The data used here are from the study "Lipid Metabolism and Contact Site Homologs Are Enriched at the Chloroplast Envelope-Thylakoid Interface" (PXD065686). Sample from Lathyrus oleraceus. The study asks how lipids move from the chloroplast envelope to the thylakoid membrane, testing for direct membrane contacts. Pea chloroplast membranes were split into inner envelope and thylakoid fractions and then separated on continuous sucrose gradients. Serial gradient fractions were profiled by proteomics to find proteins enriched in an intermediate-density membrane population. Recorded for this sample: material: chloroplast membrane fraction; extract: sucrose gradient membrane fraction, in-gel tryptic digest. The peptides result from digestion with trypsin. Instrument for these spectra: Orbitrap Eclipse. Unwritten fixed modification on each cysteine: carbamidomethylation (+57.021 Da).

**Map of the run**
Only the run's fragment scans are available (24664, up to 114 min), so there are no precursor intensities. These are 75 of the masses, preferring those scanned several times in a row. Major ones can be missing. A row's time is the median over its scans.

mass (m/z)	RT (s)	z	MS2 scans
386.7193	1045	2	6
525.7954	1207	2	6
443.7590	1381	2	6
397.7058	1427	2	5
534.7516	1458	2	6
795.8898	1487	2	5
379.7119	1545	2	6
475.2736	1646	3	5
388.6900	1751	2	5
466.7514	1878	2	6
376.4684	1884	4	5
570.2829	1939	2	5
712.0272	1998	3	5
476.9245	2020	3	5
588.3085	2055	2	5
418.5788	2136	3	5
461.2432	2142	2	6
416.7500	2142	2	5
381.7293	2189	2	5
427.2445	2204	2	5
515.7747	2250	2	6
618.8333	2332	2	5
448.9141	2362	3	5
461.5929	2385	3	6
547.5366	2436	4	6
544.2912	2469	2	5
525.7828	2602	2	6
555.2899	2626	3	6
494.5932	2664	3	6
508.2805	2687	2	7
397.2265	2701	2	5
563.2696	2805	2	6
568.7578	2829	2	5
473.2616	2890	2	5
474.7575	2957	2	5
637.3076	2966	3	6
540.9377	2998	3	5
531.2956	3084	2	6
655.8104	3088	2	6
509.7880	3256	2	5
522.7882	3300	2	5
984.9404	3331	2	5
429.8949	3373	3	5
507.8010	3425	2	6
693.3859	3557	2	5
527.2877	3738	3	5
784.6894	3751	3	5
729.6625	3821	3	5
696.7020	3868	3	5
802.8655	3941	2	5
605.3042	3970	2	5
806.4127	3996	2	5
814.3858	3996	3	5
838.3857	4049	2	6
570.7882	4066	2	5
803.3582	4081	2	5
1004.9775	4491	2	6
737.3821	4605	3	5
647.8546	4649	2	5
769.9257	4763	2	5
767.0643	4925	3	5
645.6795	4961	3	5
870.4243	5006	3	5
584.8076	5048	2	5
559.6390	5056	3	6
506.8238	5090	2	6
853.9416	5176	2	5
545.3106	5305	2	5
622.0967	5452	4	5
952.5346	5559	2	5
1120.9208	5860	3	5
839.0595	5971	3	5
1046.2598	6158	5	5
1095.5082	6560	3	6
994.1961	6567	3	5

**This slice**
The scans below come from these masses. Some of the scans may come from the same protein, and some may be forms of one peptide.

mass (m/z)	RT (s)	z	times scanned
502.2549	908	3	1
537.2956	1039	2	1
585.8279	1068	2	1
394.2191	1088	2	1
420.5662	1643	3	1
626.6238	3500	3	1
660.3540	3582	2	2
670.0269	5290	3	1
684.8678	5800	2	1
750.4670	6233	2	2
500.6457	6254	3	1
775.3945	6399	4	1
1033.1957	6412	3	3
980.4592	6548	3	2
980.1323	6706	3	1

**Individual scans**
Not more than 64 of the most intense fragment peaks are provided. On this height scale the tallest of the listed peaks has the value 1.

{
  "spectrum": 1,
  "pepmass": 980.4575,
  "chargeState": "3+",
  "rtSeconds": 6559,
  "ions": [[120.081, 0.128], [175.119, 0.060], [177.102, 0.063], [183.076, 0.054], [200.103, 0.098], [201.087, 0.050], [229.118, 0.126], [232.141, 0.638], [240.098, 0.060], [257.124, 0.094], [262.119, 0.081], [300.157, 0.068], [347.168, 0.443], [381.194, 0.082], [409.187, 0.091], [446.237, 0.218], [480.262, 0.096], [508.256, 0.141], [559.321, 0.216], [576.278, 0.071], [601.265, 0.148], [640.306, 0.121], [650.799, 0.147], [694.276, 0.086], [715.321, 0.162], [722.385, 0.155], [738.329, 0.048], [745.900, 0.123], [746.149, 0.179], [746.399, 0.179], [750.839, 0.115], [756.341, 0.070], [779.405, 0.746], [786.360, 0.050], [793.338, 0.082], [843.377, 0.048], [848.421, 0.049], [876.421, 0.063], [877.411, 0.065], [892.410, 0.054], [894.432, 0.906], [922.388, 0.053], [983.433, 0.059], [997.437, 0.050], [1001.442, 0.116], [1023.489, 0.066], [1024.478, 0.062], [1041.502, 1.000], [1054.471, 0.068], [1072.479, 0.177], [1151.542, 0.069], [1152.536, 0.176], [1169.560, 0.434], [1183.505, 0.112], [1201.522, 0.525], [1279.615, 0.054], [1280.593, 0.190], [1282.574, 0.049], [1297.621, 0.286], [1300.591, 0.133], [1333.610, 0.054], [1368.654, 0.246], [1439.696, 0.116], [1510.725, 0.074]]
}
Annotated peaks: y1+ +R at 175.119 | y2+ +G at 232.141 | y3+ +D at 347.168 | y4+ +V at 446.237 | y5+ +L at 559.321 | y6+ +Y at 722.385 | y7+ +G at 779.405 | y8+ +N[+0.9840] at 894.432 | y9+ +F at 1041.502 | y10+ +Q at 1169.560 | y11+ +Q at 1297.621 | y12+ +A at 1368.654 | y13+ +A at 1439.696 | y14+ +A at 1510.725 | b3+ +GFG at 262.119 | b4+ +F at 409.187 | b5+ +V at 508.256 | b7+ +TM[+15.9949] at 756.341 | b8+ +S at 843.377 | b10+ +SA at 1001.442 | b11+ +A at 1072.479 | b12+ +E at 1201.522 | b13+ +V at 1300.591 | y8-H2O+ at 876.421 | y8-NH3+ at 877.411 | y9-H2O+ at 1023.489 | y9-NH3+ at 1024.478 | y10-H2O+ at 1151.542 | y10-NH3+ at 1152.536 | y10-H2O++ at 576.278 | y11-H2O+ at 1279.615 | y11-NH3+ at 1280.593 | y11-H2O++ at 640.306 | b7-H2O+ at 738.329 | b10-H2O+ at 983.433 | b11-H2O+ at 1054.471 | b12-H2O+ at 1183.505 | b13-H2O+ at 1282.574 | a2+ at 177.102 | a4+ at 381.194 | a5+ at 480.262 | internal AE-H2O at 183.076 | internal AQ at 200.103 | internal AE at 201.087 | internal EV at 229.118 | internal QQ at 257.124 | internal AEV at 300.157 | imm F at 120.081
ID: GFGFVTM[+15.9949]SSAAEVEAAAQQFN[+0.9840]GYLVDGR
Conf.: 99%

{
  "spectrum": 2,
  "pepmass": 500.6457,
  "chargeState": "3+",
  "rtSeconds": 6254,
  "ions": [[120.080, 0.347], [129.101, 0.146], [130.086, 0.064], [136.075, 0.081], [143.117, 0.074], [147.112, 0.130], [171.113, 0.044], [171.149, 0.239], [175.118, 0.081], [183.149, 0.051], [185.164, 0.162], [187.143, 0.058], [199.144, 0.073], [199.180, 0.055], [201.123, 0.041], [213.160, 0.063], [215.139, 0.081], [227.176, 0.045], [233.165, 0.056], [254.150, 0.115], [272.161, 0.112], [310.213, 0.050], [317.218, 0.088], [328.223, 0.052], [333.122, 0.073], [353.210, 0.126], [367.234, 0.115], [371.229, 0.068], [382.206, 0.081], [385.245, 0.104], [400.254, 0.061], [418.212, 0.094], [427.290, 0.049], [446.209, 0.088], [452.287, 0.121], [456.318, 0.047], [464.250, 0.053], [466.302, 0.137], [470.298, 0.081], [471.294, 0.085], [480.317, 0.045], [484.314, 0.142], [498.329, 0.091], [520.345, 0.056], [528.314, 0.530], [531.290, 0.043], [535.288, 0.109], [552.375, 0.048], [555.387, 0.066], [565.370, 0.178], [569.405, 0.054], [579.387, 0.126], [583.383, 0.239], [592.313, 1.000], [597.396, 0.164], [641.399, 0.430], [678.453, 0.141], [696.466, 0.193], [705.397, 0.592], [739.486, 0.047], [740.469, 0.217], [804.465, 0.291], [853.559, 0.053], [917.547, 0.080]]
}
Annotated peaks: y1+ +K at 147.112 | y3+ +GI at 317.218 | y4+ +M[+15.9949] at 464.250 | y5+ +A at 535.288 | y6+ +G at 592.313 | y7+ +I at 705.397 | y8+ +V at 804.465 | y9+ +L at 917.547 | b2+ +VV at 199.144 | b5+ +GIT at 470.298 | b6+ +L at 583.383 | b7+ +L at 696.466 | y1-H2O+ at 129.101 | y1-NH3+ at 130.086 | y4-CH4SO+ at 400.254 | y5-CH4SO+ at 471.294 | y6-CH4SO+ at 528.314 | y7-CH4SO+ at 641.399 | y8-CH4SO+ at 740.469 | b5-H2O+ at 452.287 | b6-H2O+ at 565.370 | b7-H2O+ at 678.453 | a2+ at 171.149 | a6+ at 555.387 | internal GI-CO at 143.117 | internal GI at 171.113 | internal LV-CO at 185.164 | internal IT-CO at 187.143 | internal LL-CO at 199.180 | internal LV at 213.160 | internal IT at 215.139 | internal LL at 227.176 | internal GIT-H2O at 254.150 | internal GIT at 272.161 | internal ITL-H2O at 310.213 | internal ITL at 328.223 | internal GAM[+15.9949]G at 333.122 | internal VGIT at 371.229 | internal GITL at 385.245 | internal TLLV at 427.290
ID: VVGITLLVIGAM[+15.9949]GIK
Conf.: 90%
Other possibilities: VVGLTLLVIGAM[+15.9949]GIK (5%)

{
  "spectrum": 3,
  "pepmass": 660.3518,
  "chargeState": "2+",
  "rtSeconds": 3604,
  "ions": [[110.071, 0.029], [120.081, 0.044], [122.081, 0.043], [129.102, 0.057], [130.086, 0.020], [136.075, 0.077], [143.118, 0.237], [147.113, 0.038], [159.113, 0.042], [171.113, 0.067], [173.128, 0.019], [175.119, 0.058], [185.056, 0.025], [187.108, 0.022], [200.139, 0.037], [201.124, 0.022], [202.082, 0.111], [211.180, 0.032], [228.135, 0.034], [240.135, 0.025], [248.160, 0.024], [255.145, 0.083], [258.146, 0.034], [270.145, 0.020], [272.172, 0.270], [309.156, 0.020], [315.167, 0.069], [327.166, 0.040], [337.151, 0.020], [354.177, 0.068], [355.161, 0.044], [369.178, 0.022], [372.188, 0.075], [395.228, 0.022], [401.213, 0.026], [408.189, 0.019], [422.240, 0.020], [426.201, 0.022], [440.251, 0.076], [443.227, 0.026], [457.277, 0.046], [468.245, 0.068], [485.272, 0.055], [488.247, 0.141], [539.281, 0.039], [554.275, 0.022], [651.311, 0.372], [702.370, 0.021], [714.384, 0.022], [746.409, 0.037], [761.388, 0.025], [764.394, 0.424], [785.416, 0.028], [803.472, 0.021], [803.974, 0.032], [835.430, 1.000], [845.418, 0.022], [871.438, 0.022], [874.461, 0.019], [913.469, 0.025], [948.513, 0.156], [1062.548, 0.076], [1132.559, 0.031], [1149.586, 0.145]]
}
Annotated peaks: y1+ +R at 175.119 | y2+ +P at 272.172 | y3+ +E at 401.213 | y4+ +S at 488.247 | y5+ +Y at 651.311 | y6+ +L at 764.394 | y7+ +A at 835.430 | y8+ +I at 948.513 | y9+ +N at 1062.548 | y10+ +S at 1149.586 | b2+ +GI at 171.113 | b3+ +S at 258.146 | b4+ +N at 372.188 | b5+ +I at 485.272 | y2-NH3+ at 255.145 | y10-NH3+ at 1132.559 | b3-H2O+ at 240.135 | b4-H2O+ at 354.177 | b4-NH3+ at 355.161 | b5-NH3+ at 468.245 | b6-NH3+ at 539.281 | a2+ at 143.118 | a5+ at 457.277 | internal IS-CO at 173.128 | internal NI-CO at 200.139 | internal IS at 201.124 | internal SN at 202.082 | internal NI at 228.135 | internal ISN at 315.167 | imm Y at 136.075
ID: GISNIALYSEPR
Conf.: 99%

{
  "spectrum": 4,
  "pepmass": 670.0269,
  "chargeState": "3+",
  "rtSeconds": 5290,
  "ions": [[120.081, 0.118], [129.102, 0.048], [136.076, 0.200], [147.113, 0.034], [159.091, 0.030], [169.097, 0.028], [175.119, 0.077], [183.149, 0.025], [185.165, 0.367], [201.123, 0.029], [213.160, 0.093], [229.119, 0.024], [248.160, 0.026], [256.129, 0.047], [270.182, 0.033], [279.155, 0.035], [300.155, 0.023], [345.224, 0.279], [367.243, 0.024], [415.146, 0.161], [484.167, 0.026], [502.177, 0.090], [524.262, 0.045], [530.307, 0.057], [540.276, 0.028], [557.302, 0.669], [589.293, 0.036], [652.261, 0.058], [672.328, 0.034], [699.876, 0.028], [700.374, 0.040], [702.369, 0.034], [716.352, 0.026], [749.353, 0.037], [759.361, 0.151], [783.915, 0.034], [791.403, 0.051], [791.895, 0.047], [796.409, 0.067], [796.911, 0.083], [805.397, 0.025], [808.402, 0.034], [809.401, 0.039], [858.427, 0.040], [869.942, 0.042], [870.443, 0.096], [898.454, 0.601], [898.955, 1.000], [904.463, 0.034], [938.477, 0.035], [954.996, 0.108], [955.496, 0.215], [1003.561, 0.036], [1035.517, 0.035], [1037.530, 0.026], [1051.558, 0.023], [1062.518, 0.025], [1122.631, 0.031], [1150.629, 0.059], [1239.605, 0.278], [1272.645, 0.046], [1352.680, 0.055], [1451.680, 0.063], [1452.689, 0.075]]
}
Annotated peaks: y1+ +R at 175.119 | y3+ +GI at 345.224 | y5+ +PD at 557.302 | y5++ at 279.155 | y6+ +D at 672.328 | y7+ +S at 759.361 | y8+ +V at 858.427 | y10+ +GF at 1062.518 | y12+ +PL at 1272.645 | y14++ +YR at 796.409 | y15++ +F at 869.942 | y16++ +G at 898.454 | y17++ +L at 954.996 | b2+ +VL at 213.160 | b3+ +G at 270.182 | b9+ at 1003.561 | b10+ +F at 1150.629 | y5-NH3+ at 540.276 | a2+ at 185.165 | internal RPL at 367.243 | internal SDPD at 415.146 | internal GFYR at 524.262 | internal YRPL at 530.307 | imm F at 120.081 | imm Y at 136.076 | y14++ M+1 at 796.911 | y16++ M+1 at 898.955 | y17++ M+1 at 955.496
ID: VLGFYRPLGFVSDPDGIR
Conf.: 99%

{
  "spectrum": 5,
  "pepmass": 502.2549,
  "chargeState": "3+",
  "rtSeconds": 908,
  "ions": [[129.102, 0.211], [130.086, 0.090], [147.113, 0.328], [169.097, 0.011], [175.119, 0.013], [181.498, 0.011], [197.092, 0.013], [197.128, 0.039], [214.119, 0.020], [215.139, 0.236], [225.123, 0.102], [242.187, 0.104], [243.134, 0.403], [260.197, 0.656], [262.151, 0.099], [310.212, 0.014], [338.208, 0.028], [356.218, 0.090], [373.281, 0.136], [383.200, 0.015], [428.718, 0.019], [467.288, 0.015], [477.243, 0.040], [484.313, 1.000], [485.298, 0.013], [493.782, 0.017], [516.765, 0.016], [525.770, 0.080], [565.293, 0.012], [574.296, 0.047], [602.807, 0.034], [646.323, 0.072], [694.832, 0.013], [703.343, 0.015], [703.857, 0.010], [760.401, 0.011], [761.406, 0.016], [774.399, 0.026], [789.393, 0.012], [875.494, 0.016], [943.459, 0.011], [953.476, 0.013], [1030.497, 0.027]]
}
Annotated peaks: y1+ +R at 175.119 | y2+ +S at 262.151 | y7++ at 428.718 | y8+ +P at 953.476 | y8++ at 477.243 | y9++ +P at 525.770 | y10++ +P at 574.296 | y11++ +G at 602.807 | y12++ +S at 646.323 | y13++ +N at 703.343 | b2+ +VN at 214.119 | y9-H2O++ at 516.765 | y10-H2O++ at 565.293 | y13-NH3++ at 694.832 | b2-NH3+ at 197.092
ID: VNSGPPPPPREN[+0.9840]SR
Conf.: 40%
Other possibilities: something else (60%)

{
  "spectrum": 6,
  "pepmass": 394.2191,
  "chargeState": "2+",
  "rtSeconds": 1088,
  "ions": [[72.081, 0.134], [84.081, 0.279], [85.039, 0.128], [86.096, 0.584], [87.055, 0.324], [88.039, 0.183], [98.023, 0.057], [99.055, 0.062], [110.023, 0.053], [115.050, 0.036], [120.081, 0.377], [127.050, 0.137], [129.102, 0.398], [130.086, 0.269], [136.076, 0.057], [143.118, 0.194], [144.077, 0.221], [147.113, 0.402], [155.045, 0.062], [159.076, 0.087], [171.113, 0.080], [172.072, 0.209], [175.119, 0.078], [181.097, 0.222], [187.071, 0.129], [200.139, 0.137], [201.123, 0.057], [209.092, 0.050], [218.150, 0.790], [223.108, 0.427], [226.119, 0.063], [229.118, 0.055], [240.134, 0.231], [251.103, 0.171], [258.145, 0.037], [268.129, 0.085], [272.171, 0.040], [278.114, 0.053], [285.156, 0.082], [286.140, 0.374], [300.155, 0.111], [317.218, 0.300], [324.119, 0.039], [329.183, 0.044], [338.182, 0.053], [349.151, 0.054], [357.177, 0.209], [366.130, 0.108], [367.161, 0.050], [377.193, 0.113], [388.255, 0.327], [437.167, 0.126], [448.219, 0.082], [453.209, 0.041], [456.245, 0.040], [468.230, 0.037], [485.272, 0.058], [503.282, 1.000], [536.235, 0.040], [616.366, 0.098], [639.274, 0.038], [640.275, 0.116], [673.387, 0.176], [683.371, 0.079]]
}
Annotated peaks: y1+ +K at 147.113 | y2+ +A at 218.150 | y3+ +V at 317.218 | y4+ +A at 388.255 | y5+ +D at 503.282 | y6+ +L at 616.366 | y7+ +G at 673.387 | b2+ +NG at 172.072 | b3+ +L at 285.156 | y1-H2O+ at 129.102 | y1-NH3+ at 130.086 | y2-H2O+ at 200.139 | y2-NH3+ at 201.123 | y5-H2O+ at 485.272 | b2-NH3+ at 155.045 | b3-NH3+ at 268.129 | b5-H2O+ at 453.209 | a1+ at 87.055 | a2+ at 144.077 | internal GL-CO at 143.118 | internal DA-CO at 159.076 | internal GL at 171.113 | internal DA at 187.071 | internal LD at 229.118 | internal GLD at 286.140 | internal LDA at 300.155 | internal GLDA at 357.177 | imm V at 72.081 | imm K-NH3 at 84.081 | imm L/I at 86.096 | imm D at 88.039
ID: NGLDAVAK
Conf.: 99%

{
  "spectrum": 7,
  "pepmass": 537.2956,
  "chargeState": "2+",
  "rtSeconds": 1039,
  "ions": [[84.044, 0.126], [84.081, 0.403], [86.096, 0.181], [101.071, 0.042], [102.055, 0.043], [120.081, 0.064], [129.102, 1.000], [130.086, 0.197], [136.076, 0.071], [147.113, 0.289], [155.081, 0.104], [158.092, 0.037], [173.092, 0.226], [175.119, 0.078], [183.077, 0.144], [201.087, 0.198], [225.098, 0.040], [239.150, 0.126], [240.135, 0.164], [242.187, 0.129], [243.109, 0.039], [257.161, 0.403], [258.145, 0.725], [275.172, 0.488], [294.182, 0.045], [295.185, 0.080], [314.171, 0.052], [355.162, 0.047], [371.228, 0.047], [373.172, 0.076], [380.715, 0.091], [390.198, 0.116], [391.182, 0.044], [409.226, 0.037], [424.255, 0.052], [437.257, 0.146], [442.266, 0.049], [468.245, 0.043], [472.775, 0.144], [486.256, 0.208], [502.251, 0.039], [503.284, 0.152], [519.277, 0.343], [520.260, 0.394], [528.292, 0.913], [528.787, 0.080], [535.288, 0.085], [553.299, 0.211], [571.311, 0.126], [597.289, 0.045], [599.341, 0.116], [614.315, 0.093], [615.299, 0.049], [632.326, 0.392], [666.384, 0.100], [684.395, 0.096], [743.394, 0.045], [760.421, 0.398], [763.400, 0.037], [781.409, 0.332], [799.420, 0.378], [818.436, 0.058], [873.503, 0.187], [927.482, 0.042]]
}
Annotated peaks: y1+ +K at 147.113 | y2+ +Q at 275.172 | y3+ +D at 390.198 | y4+ +L at 503.284 | y5+ +E at 632.326 | y6+ +K at 760.421 | y6++ at 380.715 | y7+ +L at 873.503 | y7++ at 437.257 | y8++ +A at 472.775 | b2+ +EA at 201.087 | b3+ +L at 314.171 | b4+ +K at 442.266 | b5+ +E at 571.311 | b6+ +L at 684.395 | b7+ +D at 799.420 | b8+ +Q at 927.482 | y1-H2O+ at 129.102 | y1-NH3+ at 130.086 | y2-H2O+ at 257.161 | y2-NH3+ at 258.145 | y3-NH3+ at 373.172 | y4-NH3+ at 486.256 | y5-H2O+ at 614.315 | y5-NH3+ at 615.299 | y6-NH3+ at 743.394 | b2-H2O+ at 183.077 | b4-H2O+ at 424.255 | b5-H2O+ at 553.299 | b6-H2O+ at 666.384 | b7-H2O+ at 781.409 | a1+ at 102.055 | a2+ at 173.092 | precursor-H2O++ at 528.292 | precursor-NH3++ at 528.787 | internal LK at 242.187 | internal LKE at 371.228 | imm E-H2O at 84.044 | imm K-NH3 at 84.081 | imm L/I at 86.096 | imm Q at 101.071
ID: EALKELDQK
Conf.: 99%

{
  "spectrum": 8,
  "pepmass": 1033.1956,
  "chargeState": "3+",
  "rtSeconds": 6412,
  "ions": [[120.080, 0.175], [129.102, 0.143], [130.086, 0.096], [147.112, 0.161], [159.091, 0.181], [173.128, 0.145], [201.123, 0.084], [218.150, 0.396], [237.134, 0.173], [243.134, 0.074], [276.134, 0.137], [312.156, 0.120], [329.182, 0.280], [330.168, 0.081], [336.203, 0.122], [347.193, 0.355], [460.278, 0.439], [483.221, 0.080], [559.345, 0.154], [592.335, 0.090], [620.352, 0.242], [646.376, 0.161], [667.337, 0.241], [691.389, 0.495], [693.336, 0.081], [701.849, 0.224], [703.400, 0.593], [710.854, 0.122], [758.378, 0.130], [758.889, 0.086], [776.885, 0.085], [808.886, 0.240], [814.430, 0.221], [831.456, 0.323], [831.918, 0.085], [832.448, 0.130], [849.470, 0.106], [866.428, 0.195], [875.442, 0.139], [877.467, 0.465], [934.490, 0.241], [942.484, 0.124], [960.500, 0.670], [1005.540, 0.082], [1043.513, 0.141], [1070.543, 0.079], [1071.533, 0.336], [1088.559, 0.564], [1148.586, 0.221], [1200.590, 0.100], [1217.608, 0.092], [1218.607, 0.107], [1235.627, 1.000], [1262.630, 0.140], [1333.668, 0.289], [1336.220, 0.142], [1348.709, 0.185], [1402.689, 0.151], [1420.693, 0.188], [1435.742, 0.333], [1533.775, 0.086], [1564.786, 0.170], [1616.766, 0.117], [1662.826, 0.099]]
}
Annotated peaks: y1+ +K at 147.112 | y2+ +A at 218.150 | y3+ +E at 347.193 | y4+ +I at 460.278 | y5+ +V at 559.345 | y6+ +S at 646.376 | y7+ +G at 703.400 | y8+ +Q at 831.456 | y9+ +E at 960.500 | y10+ +Q at 1088.559 | y11+ +F at 1235.627 | y12+ +L at 1348.709 | y13+ +S at 1435.742 | y14+ +E at 1564.786 | b2+ +VH at 237.134 | b3+ +V at 336.203 | b6+ +GNL at 620.352 | b7+ +A at 691.389 | b8+ +W at 877.467 | b9+ +G at 934.490 | b11+ +VD at 1148.586 | b12+ +N at 1262.630 | b13+ +A at 1333.668 | b13++ at 667.337 | b14+ +S at 1420.693 | b14++ at 710.854 | b15+ +L at 1533.775 | b16+ +E at 1662.826 | b16++ at 831.918 | y1-H2O+ at 129.102 | y1-NH3+ at 130.086 | y2-NH3+ at 201.123 | y3-H2O+ at 329.182 | y3-NH3+ at 330.168 | y8-NH3+ at 814.430 | y9-H2O+ at 942.484 | y10-H2O+ at 1070.543 | y10-NH3+ at 1071.533 | y11-H2O+ at 1217.608 | y11-NH3+ at 1218.607 | b14-H2O+ at 1402.689 | b14-H2O++ at 701.849 | b17-H2O++ at 866.428 | a8+ at 849.470 | internal LE at 243.134 | internal FQ at 276.134 | imm F at 120.080 | imm W at 159.091
ID: VHVGNLAWGVDNASLESLFQEQGSVIEAK
Conf.: 99%

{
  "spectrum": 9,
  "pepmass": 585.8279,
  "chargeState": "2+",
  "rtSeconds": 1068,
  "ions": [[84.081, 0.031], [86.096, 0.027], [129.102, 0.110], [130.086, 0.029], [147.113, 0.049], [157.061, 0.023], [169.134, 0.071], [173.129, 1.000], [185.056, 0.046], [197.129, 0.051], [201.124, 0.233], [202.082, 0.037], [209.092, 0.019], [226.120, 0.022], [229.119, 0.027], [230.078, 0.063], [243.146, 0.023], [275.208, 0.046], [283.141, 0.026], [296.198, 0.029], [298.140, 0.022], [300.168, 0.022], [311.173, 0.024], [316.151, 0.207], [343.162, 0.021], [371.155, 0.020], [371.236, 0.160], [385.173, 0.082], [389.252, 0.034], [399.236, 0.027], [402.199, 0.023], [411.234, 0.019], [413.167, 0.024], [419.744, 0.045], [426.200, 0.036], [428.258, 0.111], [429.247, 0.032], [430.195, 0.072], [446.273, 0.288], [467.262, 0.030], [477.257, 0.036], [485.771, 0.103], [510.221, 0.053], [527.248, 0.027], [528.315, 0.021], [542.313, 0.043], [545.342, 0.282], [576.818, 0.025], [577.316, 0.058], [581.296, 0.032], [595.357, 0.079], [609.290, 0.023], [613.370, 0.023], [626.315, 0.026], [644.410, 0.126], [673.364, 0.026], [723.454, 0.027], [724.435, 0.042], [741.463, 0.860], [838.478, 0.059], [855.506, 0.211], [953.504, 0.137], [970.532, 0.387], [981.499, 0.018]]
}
Annotated peaks: y1+ +K at 147.113 | y2+ +K at 275.208 | y3+ +N at 389.252 | y4+ +G at 446.273 | y5+ +V at 545.342 | y6+ +V at 644.410 | y7+ +P at 741.463 | y7++ at 371.236 | y8+ +N at 855.506 | y8++ at 428.258 | y9+ +D at 970.532 | y9++ at 485.771 | y10++ +L at 542.313 | b2+ +SL at 201.124 | b3+ +D at 316.151 | b4+ +N at 430.195 | b5+ +P at 527.248 | b6+ +V at 626.315 | y1-H2O+ at 129.102 | y1-NH3+ at 130.086 | y4-NH3+ at 429.247 | y5-NH3+ at 528.315 | y7-NH3+ at 724.435 | y8-NH3+ at 838.478 | y8-NH3++ at 419.744 | y9-NH3+ at 953.504 | y9-NH3++ at 477.257 | b3-H2O+ at 298.140 | b4-NH3+ at 413.167 | b5-NH3+ at 510.221 | b6-NH3+ at 609.290 | a2+ at 173.129 | a4+ at 402.199 | precursor-H2O++ at 576.818 | precursor-NH3++ at 577.316 | internal PV-CO at 169.134 | internal PV at 197.129 | internal DN-CO at 202.082 | internal LD at 229.119 | internal DN at 230.078 | internal NK at 243.146 | internal PVV at 296.198 | internal GNK at 300.168 | internal NPV at 311.173 | internal LDN at 343.162 | internal VGNK at 399.236 | internal DNPV at 426.200 | internal PVVGN at 467.262 | internal PVVGNK at 595.357 | imm K-NH3 at 84.081 | imm L/I at 86.096
ID: SLDNPVVGNKK
Conf.: 99%

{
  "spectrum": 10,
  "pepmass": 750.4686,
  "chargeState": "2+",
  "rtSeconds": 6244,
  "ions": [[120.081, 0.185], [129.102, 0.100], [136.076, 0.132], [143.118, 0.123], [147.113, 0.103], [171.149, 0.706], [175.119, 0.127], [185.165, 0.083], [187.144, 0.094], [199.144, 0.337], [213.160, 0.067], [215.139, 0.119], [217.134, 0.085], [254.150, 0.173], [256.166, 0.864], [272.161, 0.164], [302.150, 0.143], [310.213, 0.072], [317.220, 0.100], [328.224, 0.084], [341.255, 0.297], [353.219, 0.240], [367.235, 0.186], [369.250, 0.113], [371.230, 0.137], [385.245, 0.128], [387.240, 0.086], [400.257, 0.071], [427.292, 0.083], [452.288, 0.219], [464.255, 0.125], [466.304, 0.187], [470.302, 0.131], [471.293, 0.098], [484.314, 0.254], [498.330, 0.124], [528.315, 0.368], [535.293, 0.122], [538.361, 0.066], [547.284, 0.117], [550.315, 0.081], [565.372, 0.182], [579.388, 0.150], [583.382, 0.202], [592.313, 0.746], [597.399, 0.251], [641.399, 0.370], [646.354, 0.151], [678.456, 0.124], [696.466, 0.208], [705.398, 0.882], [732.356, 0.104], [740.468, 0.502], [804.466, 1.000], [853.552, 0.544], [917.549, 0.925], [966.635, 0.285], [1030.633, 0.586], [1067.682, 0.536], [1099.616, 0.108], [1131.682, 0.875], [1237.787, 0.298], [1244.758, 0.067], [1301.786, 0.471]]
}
The same neutral mass as scan 2, in a different charge state and at about the same time. Recurring here: that scan's y1+, y3+, y4+, y5+, y6+, y7+, y8+ and y9+.
Annotated peaks: y1+ +K at 147.113 | y3+ +GI at 317.220 | y4+ +M[+15.9949] at 464.255 | y5+ +A at 535.293 | y6+ +G at 592.313 | y7+ +I at 705.398 | y8+ +V at 804.466 | y9+ +L at 917.549 | y10+ +L at 1030.633 | y11+ +T at 1131.682 | y12+ +I at 1244.758 | y13+ +G at 1301.786 | b2+ +VV at 199.144 | b3+ +G at 256.166 | b4+ +I at 369.250 | b5+ +T at 470.302 | b6+ +L at 583.382 | b7+ +L at 696.466 | y1-H2O+ at 129.102 | y4-CH4SO+ at 400.257 | y5-CH4SO+ at 471.293 | y6-CH4SO+ at 528.315 | y7-CH4SO+ at 641.399 | y8-CH4SO+ at 740.468 | y9-CH4SO+ at 853.552 | y10-CH4SO+ at 966.635 | y11-CH4SO+ at 1067.682 | y13-CH4SO+ at 1237.787 | b5-H2O+ at 452.288 | b6-H2O+ at 565.372 | b7-H2O+ at 678.456 | a2+ at 171.149 | a4+ at 341.255 | internal LV-CO at 185.165 | internal IT-CO at 187.144 | internal LV at 213.160 | internal IT at 215.139 | internal GIT-H2O at 254.150 | internal GIT at 272.161 | internal ITL-H2O at 310.213 | internal ITL at 328.224 | internal VGIT at 371.230 | internal GITL at 385.245 | internal TLLV at 427.292
ID: VVGITLLVIGAM[+15.9949]GIK
Conf.: 90%
Other possibilities: VVGLTLLVIGAM[+15.9949]GIK (5%)

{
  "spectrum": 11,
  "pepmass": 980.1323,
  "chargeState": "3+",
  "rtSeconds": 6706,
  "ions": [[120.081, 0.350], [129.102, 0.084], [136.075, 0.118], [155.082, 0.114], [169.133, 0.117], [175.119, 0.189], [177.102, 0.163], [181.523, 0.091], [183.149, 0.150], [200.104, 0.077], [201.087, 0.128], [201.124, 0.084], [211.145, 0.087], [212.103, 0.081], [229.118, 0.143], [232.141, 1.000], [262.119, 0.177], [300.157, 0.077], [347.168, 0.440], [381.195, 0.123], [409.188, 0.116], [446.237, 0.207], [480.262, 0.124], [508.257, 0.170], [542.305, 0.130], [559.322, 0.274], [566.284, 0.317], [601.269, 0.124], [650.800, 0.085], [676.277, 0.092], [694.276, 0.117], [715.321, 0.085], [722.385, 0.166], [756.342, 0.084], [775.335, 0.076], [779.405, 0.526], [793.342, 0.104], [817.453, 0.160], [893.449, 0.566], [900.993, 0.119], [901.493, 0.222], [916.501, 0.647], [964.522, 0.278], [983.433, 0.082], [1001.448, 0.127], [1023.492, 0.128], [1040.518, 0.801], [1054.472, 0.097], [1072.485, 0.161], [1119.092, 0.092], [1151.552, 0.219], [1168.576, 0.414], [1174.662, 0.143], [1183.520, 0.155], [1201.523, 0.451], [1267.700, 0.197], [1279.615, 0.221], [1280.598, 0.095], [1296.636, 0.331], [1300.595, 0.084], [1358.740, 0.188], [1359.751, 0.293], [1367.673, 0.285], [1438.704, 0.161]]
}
Against scan 1, this peptide measures about 0.98 Da lighter. Recurring here: scan 1's b13+, y1+, y2+, y3+, y4+, y5+, y6+ and y7+. Shifted by that mass: that scan's y8+ to 893.449, y9+ to 1040.518, y10+ to 1168.576, y11+ to 1296.636, y12+ to 1367.673.
Annotated peaks: y1+ +R at 175.119 | y2+ +G at 232.141 | y3+ +D at 347.168 | y4+ +V at 446.237 | y5+ +L at 559.322 | y6+ +Y at 722.385 | y7+ +G at 779.405 | y8+ +N at 893.449 | y9+ +F at 1040.518 | y10+ +Q at 1168.576 | y11+ +Q at 1296.636 | y12+ +A at 1367.673 | y13+ +A at 1438.704 | b3+ +GFG at 262.119 | b4+ +F at 409.188 | b5+ +V at 508.257 | b7+ +TM[+15.9949] at 756.342 | b10+ +SSA at 1001.448 | b11+ +A at 1072.485 | b12+ +E at 1201.523 | b13+ +V at 1300.595 | y9-NH3+ at 1023.492 | y10-NH3+ at 1151.552 | y11-NH3+ at 1279.615 | b10-H2O+ at 983.433 | b11-H2O+ at 1054.472 | b12-H2O+ at 1183.520 | a2+ at 177.102 | a4+ at 381.195 | a5+ at 480.262 | internal AQ at 200.104 | internal AE at 201.087 | internal VT at 201.124 | internal EV at 229.118 | internal AEV at 300.157 | imm F at 120.081 | imm Y at 136.075
ID: GFGFVTM[+15.9949]SSAAEVEAAAQQFNGYLVDGR
Conf.: 99%

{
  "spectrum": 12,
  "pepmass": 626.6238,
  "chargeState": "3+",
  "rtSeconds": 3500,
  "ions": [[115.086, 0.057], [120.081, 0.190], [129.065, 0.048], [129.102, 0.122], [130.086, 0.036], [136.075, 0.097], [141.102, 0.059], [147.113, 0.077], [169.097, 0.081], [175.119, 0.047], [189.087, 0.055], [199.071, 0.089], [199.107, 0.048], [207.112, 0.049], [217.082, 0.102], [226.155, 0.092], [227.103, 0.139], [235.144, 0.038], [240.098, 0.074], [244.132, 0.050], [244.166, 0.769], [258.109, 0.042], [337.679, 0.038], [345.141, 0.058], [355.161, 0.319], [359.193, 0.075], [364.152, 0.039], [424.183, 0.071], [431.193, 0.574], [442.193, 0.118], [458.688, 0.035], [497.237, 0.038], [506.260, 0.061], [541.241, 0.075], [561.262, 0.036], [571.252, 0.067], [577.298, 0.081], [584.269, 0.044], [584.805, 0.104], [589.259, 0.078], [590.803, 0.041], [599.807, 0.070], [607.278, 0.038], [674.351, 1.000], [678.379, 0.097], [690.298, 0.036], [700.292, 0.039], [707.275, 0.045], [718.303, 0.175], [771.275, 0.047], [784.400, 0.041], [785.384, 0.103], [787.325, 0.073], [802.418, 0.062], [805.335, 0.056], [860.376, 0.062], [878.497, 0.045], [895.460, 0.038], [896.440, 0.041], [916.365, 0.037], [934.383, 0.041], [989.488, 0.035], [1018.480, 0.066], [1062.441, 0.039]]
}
Annotated peaks: y1+ +K at 147.113 | y2+ +P at 244.166 | y3+ +D at 359.193 | y4+ +F at 506.260 | y5+ +A at 577.298 | y6+ +P at 674.351 | y6++ at 337.679 | y9+ +SEQ at 1018.480 | b5+ at 497.237 | b6+ +S at 584.269 | b8+ +FE at 860.376 | y1-H2O+ at 129.102 | y1-NH3+ at 130.086 | y2-H2O+ at 226.155 | y7-H2O+ at 784.400 | y7-NH3+ at 785.384 | a2+ at 115.086 | internal AP-CO at 141.102 | internal AP at 169.097 | internal ES-CO at 189.087 | internal ES-H2O at 199.071 | internal PE-CO at 199.107 | internal ES at 217.082 | internal PE at 227.103 | internal EQ-H2O at 240.098 | internal EQ at 258.109 | internal EQS at 345.141 | internal PEQ at 355.161 | internal SFE at 364.152 | internal PAFD at 431.193 | internal PEQS at 442.193 | internal PEQSF at 589.259 | internal PEQSFE at 718.303 | imm F at 120.081
ID: AAPEQSFESEQPAFDPK
Conf.: 99%

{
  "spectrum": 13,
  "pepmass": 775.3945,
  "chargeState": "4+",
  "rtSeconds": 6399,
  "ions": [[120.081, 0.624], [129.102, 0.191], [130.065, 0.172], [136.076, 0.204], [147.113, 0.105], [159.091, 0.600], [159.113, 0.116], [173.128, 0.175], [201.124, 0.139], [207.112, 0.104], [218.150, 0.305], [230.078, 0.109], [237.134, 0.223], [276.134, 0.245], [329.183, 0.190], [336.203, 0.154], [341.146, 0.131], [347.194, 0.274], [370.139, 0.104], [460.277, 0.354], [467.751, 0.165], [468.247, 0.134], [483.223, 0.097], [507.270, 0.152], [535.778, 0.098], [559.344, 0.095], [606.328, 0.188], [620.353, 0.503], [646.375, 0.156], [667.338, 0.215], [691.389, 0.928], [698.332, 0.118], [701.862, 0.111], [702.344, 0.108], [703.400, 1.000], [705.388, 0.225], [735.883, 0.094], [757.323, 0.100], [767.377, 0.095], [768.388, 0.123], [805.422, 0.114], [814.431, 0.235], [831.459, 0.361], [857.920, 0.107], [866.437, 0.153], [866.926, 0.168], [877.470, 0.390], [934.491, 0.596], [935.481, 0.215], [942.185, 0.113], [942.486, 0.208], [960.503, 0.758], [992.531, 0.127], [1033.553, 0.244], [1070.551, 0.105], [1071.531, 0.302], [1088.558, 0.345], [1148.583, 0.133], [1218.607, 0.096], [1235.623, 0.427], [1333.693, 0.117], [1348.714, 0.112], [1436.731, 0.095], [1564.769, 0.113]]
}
Annotated peaks: y1+ +K at 147.113 | y2+ +A at 218.150 | y3+ +E at 347.194 | y4+ +I at 460.277 | y5+ +V at 559.344 | y6+ +S at 646.375 | y7+ +G at 703.400 | y8+ +Q at 831.459 | y9+ +E at 960.503 | y10+ +Q at 1088.558 | y11+ +F at 1235.623 | y12+ +L at 1348.714 | b2+ +VH at 237.134 | b3+ +V at 336.203 | b5+ +GN at 507.270 | b6+ +L at 620.353 | b7+ +A at 691.389 | b8+ +W at 877.470 | b9+ +G at 934.491 | b9++ at 467.751 | b10+ +V at 1033.553 | b11+ +D at 1148.583 | b13++ +NA at 667.338 | y1-H2O+ at 129.102 | y2-NH3+ at 201.124 | y3-H2O+ at 329.183 | y8-NH3+ at 814.431 | y9-H2O+ at 942.486 | y10-H2O+ at 1070.551 | y10-NH3+ at 1071.531 | y10-H2O++ at 535.778 | y11-NH3+ at 1218.607 | b14-NH3++ at 702.344 | b17-H2O++ at 866.437 | b17-NH3++ at 866.926 | internal DN at 230.078 | internal FQ at 276.134 | imm F at 120.081 | imm W at 159.091
ID: VHVGNLAWGVDNASLESLFQEQGSVIEAK via the M+1 peak
Conf.: 98%

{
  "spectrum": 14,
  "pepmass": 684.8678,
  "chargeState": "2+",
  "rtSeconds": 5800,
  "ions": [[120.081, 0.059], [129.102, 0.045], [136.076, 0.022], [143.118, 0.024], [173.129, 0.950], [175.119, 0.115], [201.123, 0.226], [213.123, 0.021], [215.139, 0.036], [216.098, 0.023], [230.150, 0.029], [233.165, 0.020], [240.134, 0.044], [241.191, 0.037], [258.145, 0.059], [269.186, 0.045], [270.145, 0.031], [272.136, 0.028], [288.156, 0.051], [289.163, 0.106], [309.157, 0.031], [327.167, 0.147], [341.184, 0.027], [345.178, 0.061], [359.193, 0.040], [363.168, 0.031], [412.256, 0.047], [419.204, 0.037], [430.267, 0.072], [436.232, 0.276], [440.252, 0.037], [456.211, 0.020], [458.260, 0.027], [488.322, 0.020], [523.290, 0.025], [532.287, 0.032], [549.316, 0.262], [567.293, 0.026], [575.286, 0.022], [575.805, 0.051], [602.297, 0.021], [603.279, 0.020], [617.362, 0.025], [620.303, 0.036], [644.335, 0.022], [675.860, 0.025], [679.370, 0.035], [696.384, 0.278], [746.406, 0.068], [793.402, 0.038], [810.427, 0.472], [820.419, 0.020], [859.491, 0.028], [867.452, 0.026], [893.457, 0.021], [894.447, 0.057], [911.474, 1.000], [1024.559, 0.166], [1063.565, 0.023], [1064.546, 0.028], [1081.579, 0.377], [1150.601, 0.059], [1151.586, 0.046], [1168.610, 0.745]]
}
Annotated peaks: y1+ +R at 175.119 | y2+ +N at 289.163 | y3+ +F at 436.232 | y4+ +L at 549.316 | y5+ +F at 696.384 | y6+ +N at 810.427 | y7+ +T at 911.474 | y8+ +L at 1024.559 | y9+ +G at 1081.579 | y10+ +S at 1168.610 | b2+ +SL at 201.123 | b3+ +S at 288.156 | b4+ +G at 345.178 | b5+ +L at 458.260 | b8+ +TNF at 820.419 | y2-NH3+ at 272.136 | y3-NH3+ at 419.204 | y4-NH3+ at 532.287 | y6-NH3+ at 793.402 | y7-H2O+ at 893.457 | y7-NH3+ at 894.447 | y9-NH3+ at 1064.546 | y10-H2O+ at 1150.601 | y10-NH3+ at 1151.586 | y10-H2O++ at 575.805 | b3-H2O+ at 270.145 | b4-H2O+ at 327.167 | b5-H2O+ at 440.252 | a2+ at 173.129 | a5+ at 430.267 | precursor-H2O++ at 675.860 | internal LT at 215.139 | internal TN at 216.098 | internal LSG-H2O at 240.134 | internal LSG at 258.145 | internal SGLT at 359.193 | internal TNF at 363.168 | imm F at 120.081
ID: SLSGLTNFLFNR
Conf.: 99%

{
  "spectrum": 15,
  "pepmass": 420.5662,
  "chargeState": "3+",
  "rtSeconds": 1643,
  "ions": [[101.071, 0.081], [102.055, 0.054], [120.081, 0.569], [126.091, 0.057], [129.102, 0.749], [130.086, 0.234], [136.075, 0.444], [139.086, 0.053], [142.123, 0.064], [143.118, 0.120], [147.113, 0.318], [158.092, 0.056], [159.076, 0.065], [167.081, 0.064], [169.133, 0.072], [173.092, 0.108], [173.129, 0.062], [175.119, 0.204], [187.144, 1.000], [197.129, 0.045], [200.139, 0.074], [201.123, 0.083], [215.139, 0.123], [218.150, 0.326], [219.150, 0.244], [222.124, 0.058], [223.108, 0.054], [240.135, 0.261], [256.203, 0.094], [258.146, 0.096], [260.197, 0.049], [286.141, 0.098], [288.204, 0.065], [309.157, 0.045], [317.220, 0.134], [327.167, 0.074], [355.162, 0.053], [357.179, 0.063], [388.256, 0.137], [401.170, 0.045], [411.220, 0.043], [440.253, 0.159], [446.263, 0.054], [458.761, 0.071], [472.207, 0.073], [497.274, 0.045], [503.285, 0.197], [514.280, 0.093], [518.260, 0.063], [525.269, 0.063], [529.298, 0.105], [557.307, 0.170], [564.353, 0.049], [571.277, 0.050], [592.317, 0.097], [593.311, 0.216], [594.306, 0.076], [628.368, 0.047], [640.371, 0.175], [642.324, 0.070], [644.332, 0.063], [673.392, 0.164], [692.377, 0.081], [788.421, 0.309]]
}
Against scan 6, the neutral mass is about 472.25 Da heavier. The peaks in common include that scan's y1+, y2+, y3+, y4+, y5+ and y7+. Moved by the same mass: scan 6's b2+ to 644.332 (b6+ here).
Annotated peaks: y1+ +K at 147.113 | y2+ +A at 218.150 | y3+ +V at 317.220 | y4+ +A at 388.256 | y5+ +D at 503.285 | y7+ +GL at 673.392 | y8+ +N[+0.9840] at 788.421 | y9++ +K at 458.761 | b2+ +TI at 215.139 | b6+ at 644.332 | y1-H2O+ at 129.102 | y1-NH3+ at 130.086 | y2-H2O+ at 200.139 | y2-NH3+ at 201.123 | y10-H2O++ at 514.280 | b2-H2O+ at 197.129 | a2+ at 187.144 | internal N[+0.9840]GL at 286.141 | internal GLDA at 357.179 | internal N[+0.9840]GLD at 401.170 | imm E at 102.055
ID: TIEKN[+0.9840]GLDAVAK
Conf.: 99%

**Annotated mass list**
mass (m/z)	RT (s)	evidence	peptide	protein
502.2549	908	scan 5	VNSGPPPPPREN[+0.9840]SR (only a guess)	RNA-binding protein cp29b (A0A9D4W3X4), if the peptide is right
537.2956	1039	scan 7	EALKELDQK	Uncharacterized protein (A0A9D4WTL2)
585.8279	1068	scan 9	SLDNPVVGNKK	Urease accessory protein UreH-like transmembrane domain-containing protein (A0A9D5A014)
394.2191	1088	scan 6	NGLDAVAK	Large ribosomal subunit protein bL28c (A0A9D4W7A5)
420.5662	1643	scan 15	TIEKN[+0.9840]GLDAVAK	Large ribosomal subunit protein bL28c (A0A9D4W7A5)
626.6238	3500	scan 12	AAPEQSFESEQPAFDPK	Hypoxanthine-guanine phosphoribosyltransferase (A0A9D4X5A5)
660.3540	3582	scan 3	GISNIALYSEPR	Serotonin N-acetyltransferase 2 (A0A9D5B5N8)
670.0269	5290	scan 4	VLGFYRPLGFVSDPDGIR	Serotonin N-acetyltransferase 2 (A0A9D5B5N8)
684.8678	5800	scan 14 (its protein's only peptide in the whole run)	SLSGLTNFLFNR	Methionine aminopeptidase (A0A9D4YL95) (rests on one peptide)
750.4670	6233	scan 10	VVGITLLVIGAM[+15.9949]GIK	Urease accessory protein UreH-like transmembrane domain-containing protein (A0A9D5A014)
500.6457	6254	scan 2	VVGITLLVIGAM[+15.9949]GIK	Urease accessory protein UreH-like transmembrane domain-containing protein (A0A9D5A014)
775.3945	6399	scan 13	VHVGNLAWGVDNASLESLFQEQGSVIEAK via the M+1 peak	RNA-binding protein cp29b (A0A9D4W3X4)
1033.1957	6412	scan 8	VHVGNLAWGVDNASLESLFQEQGSVIEAK	RNA-binding protein cp29b (A0A9D4W3X4)
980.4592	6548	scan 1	GFGFVTM[+15.9949]SSAAEVEAAAQQFN[+0.9840]GYLVDGR	RNA-binding protein cp29b (A0A9D4W3X4)
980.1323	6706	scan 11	GFGFVTM[+15.9949]SSAAEVEAAAQQFNGYLVDGR	RNA-binding protein cp29b (A0A9D4W3X4)

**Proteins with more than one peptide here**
- Scans 1, 8, 11 and 13: 2 peptides of RNA-binding protein cp29b (KIW84_061957, A0A9D4W3X4). These scans cover residues 125-152 and 203-231 of its 339 residues. Scan 5 may belong here too.
- Scans 2, 9 and 10: 2 peptides of Urease accessory protein UreH-like transmembrane domain-containing protein (KIW84_074132, A0A9D5A014). These scans cover residues 226-240 and 264-274 of its 375 residues.
- Scans 3 and 4: 2 peptides of Serotonin N-acetyltransferase 2 (KIW84_022726, A0A9D5B5N8). These scans cover residues 150-179 of its 190 residues.
- Scans 6 and 15: 2 peptides of Large ribosomal subunit protein bL28c (KIW84_063292, A0A9D4W7A5). These scans cover residues 126-137 of its 146 residues.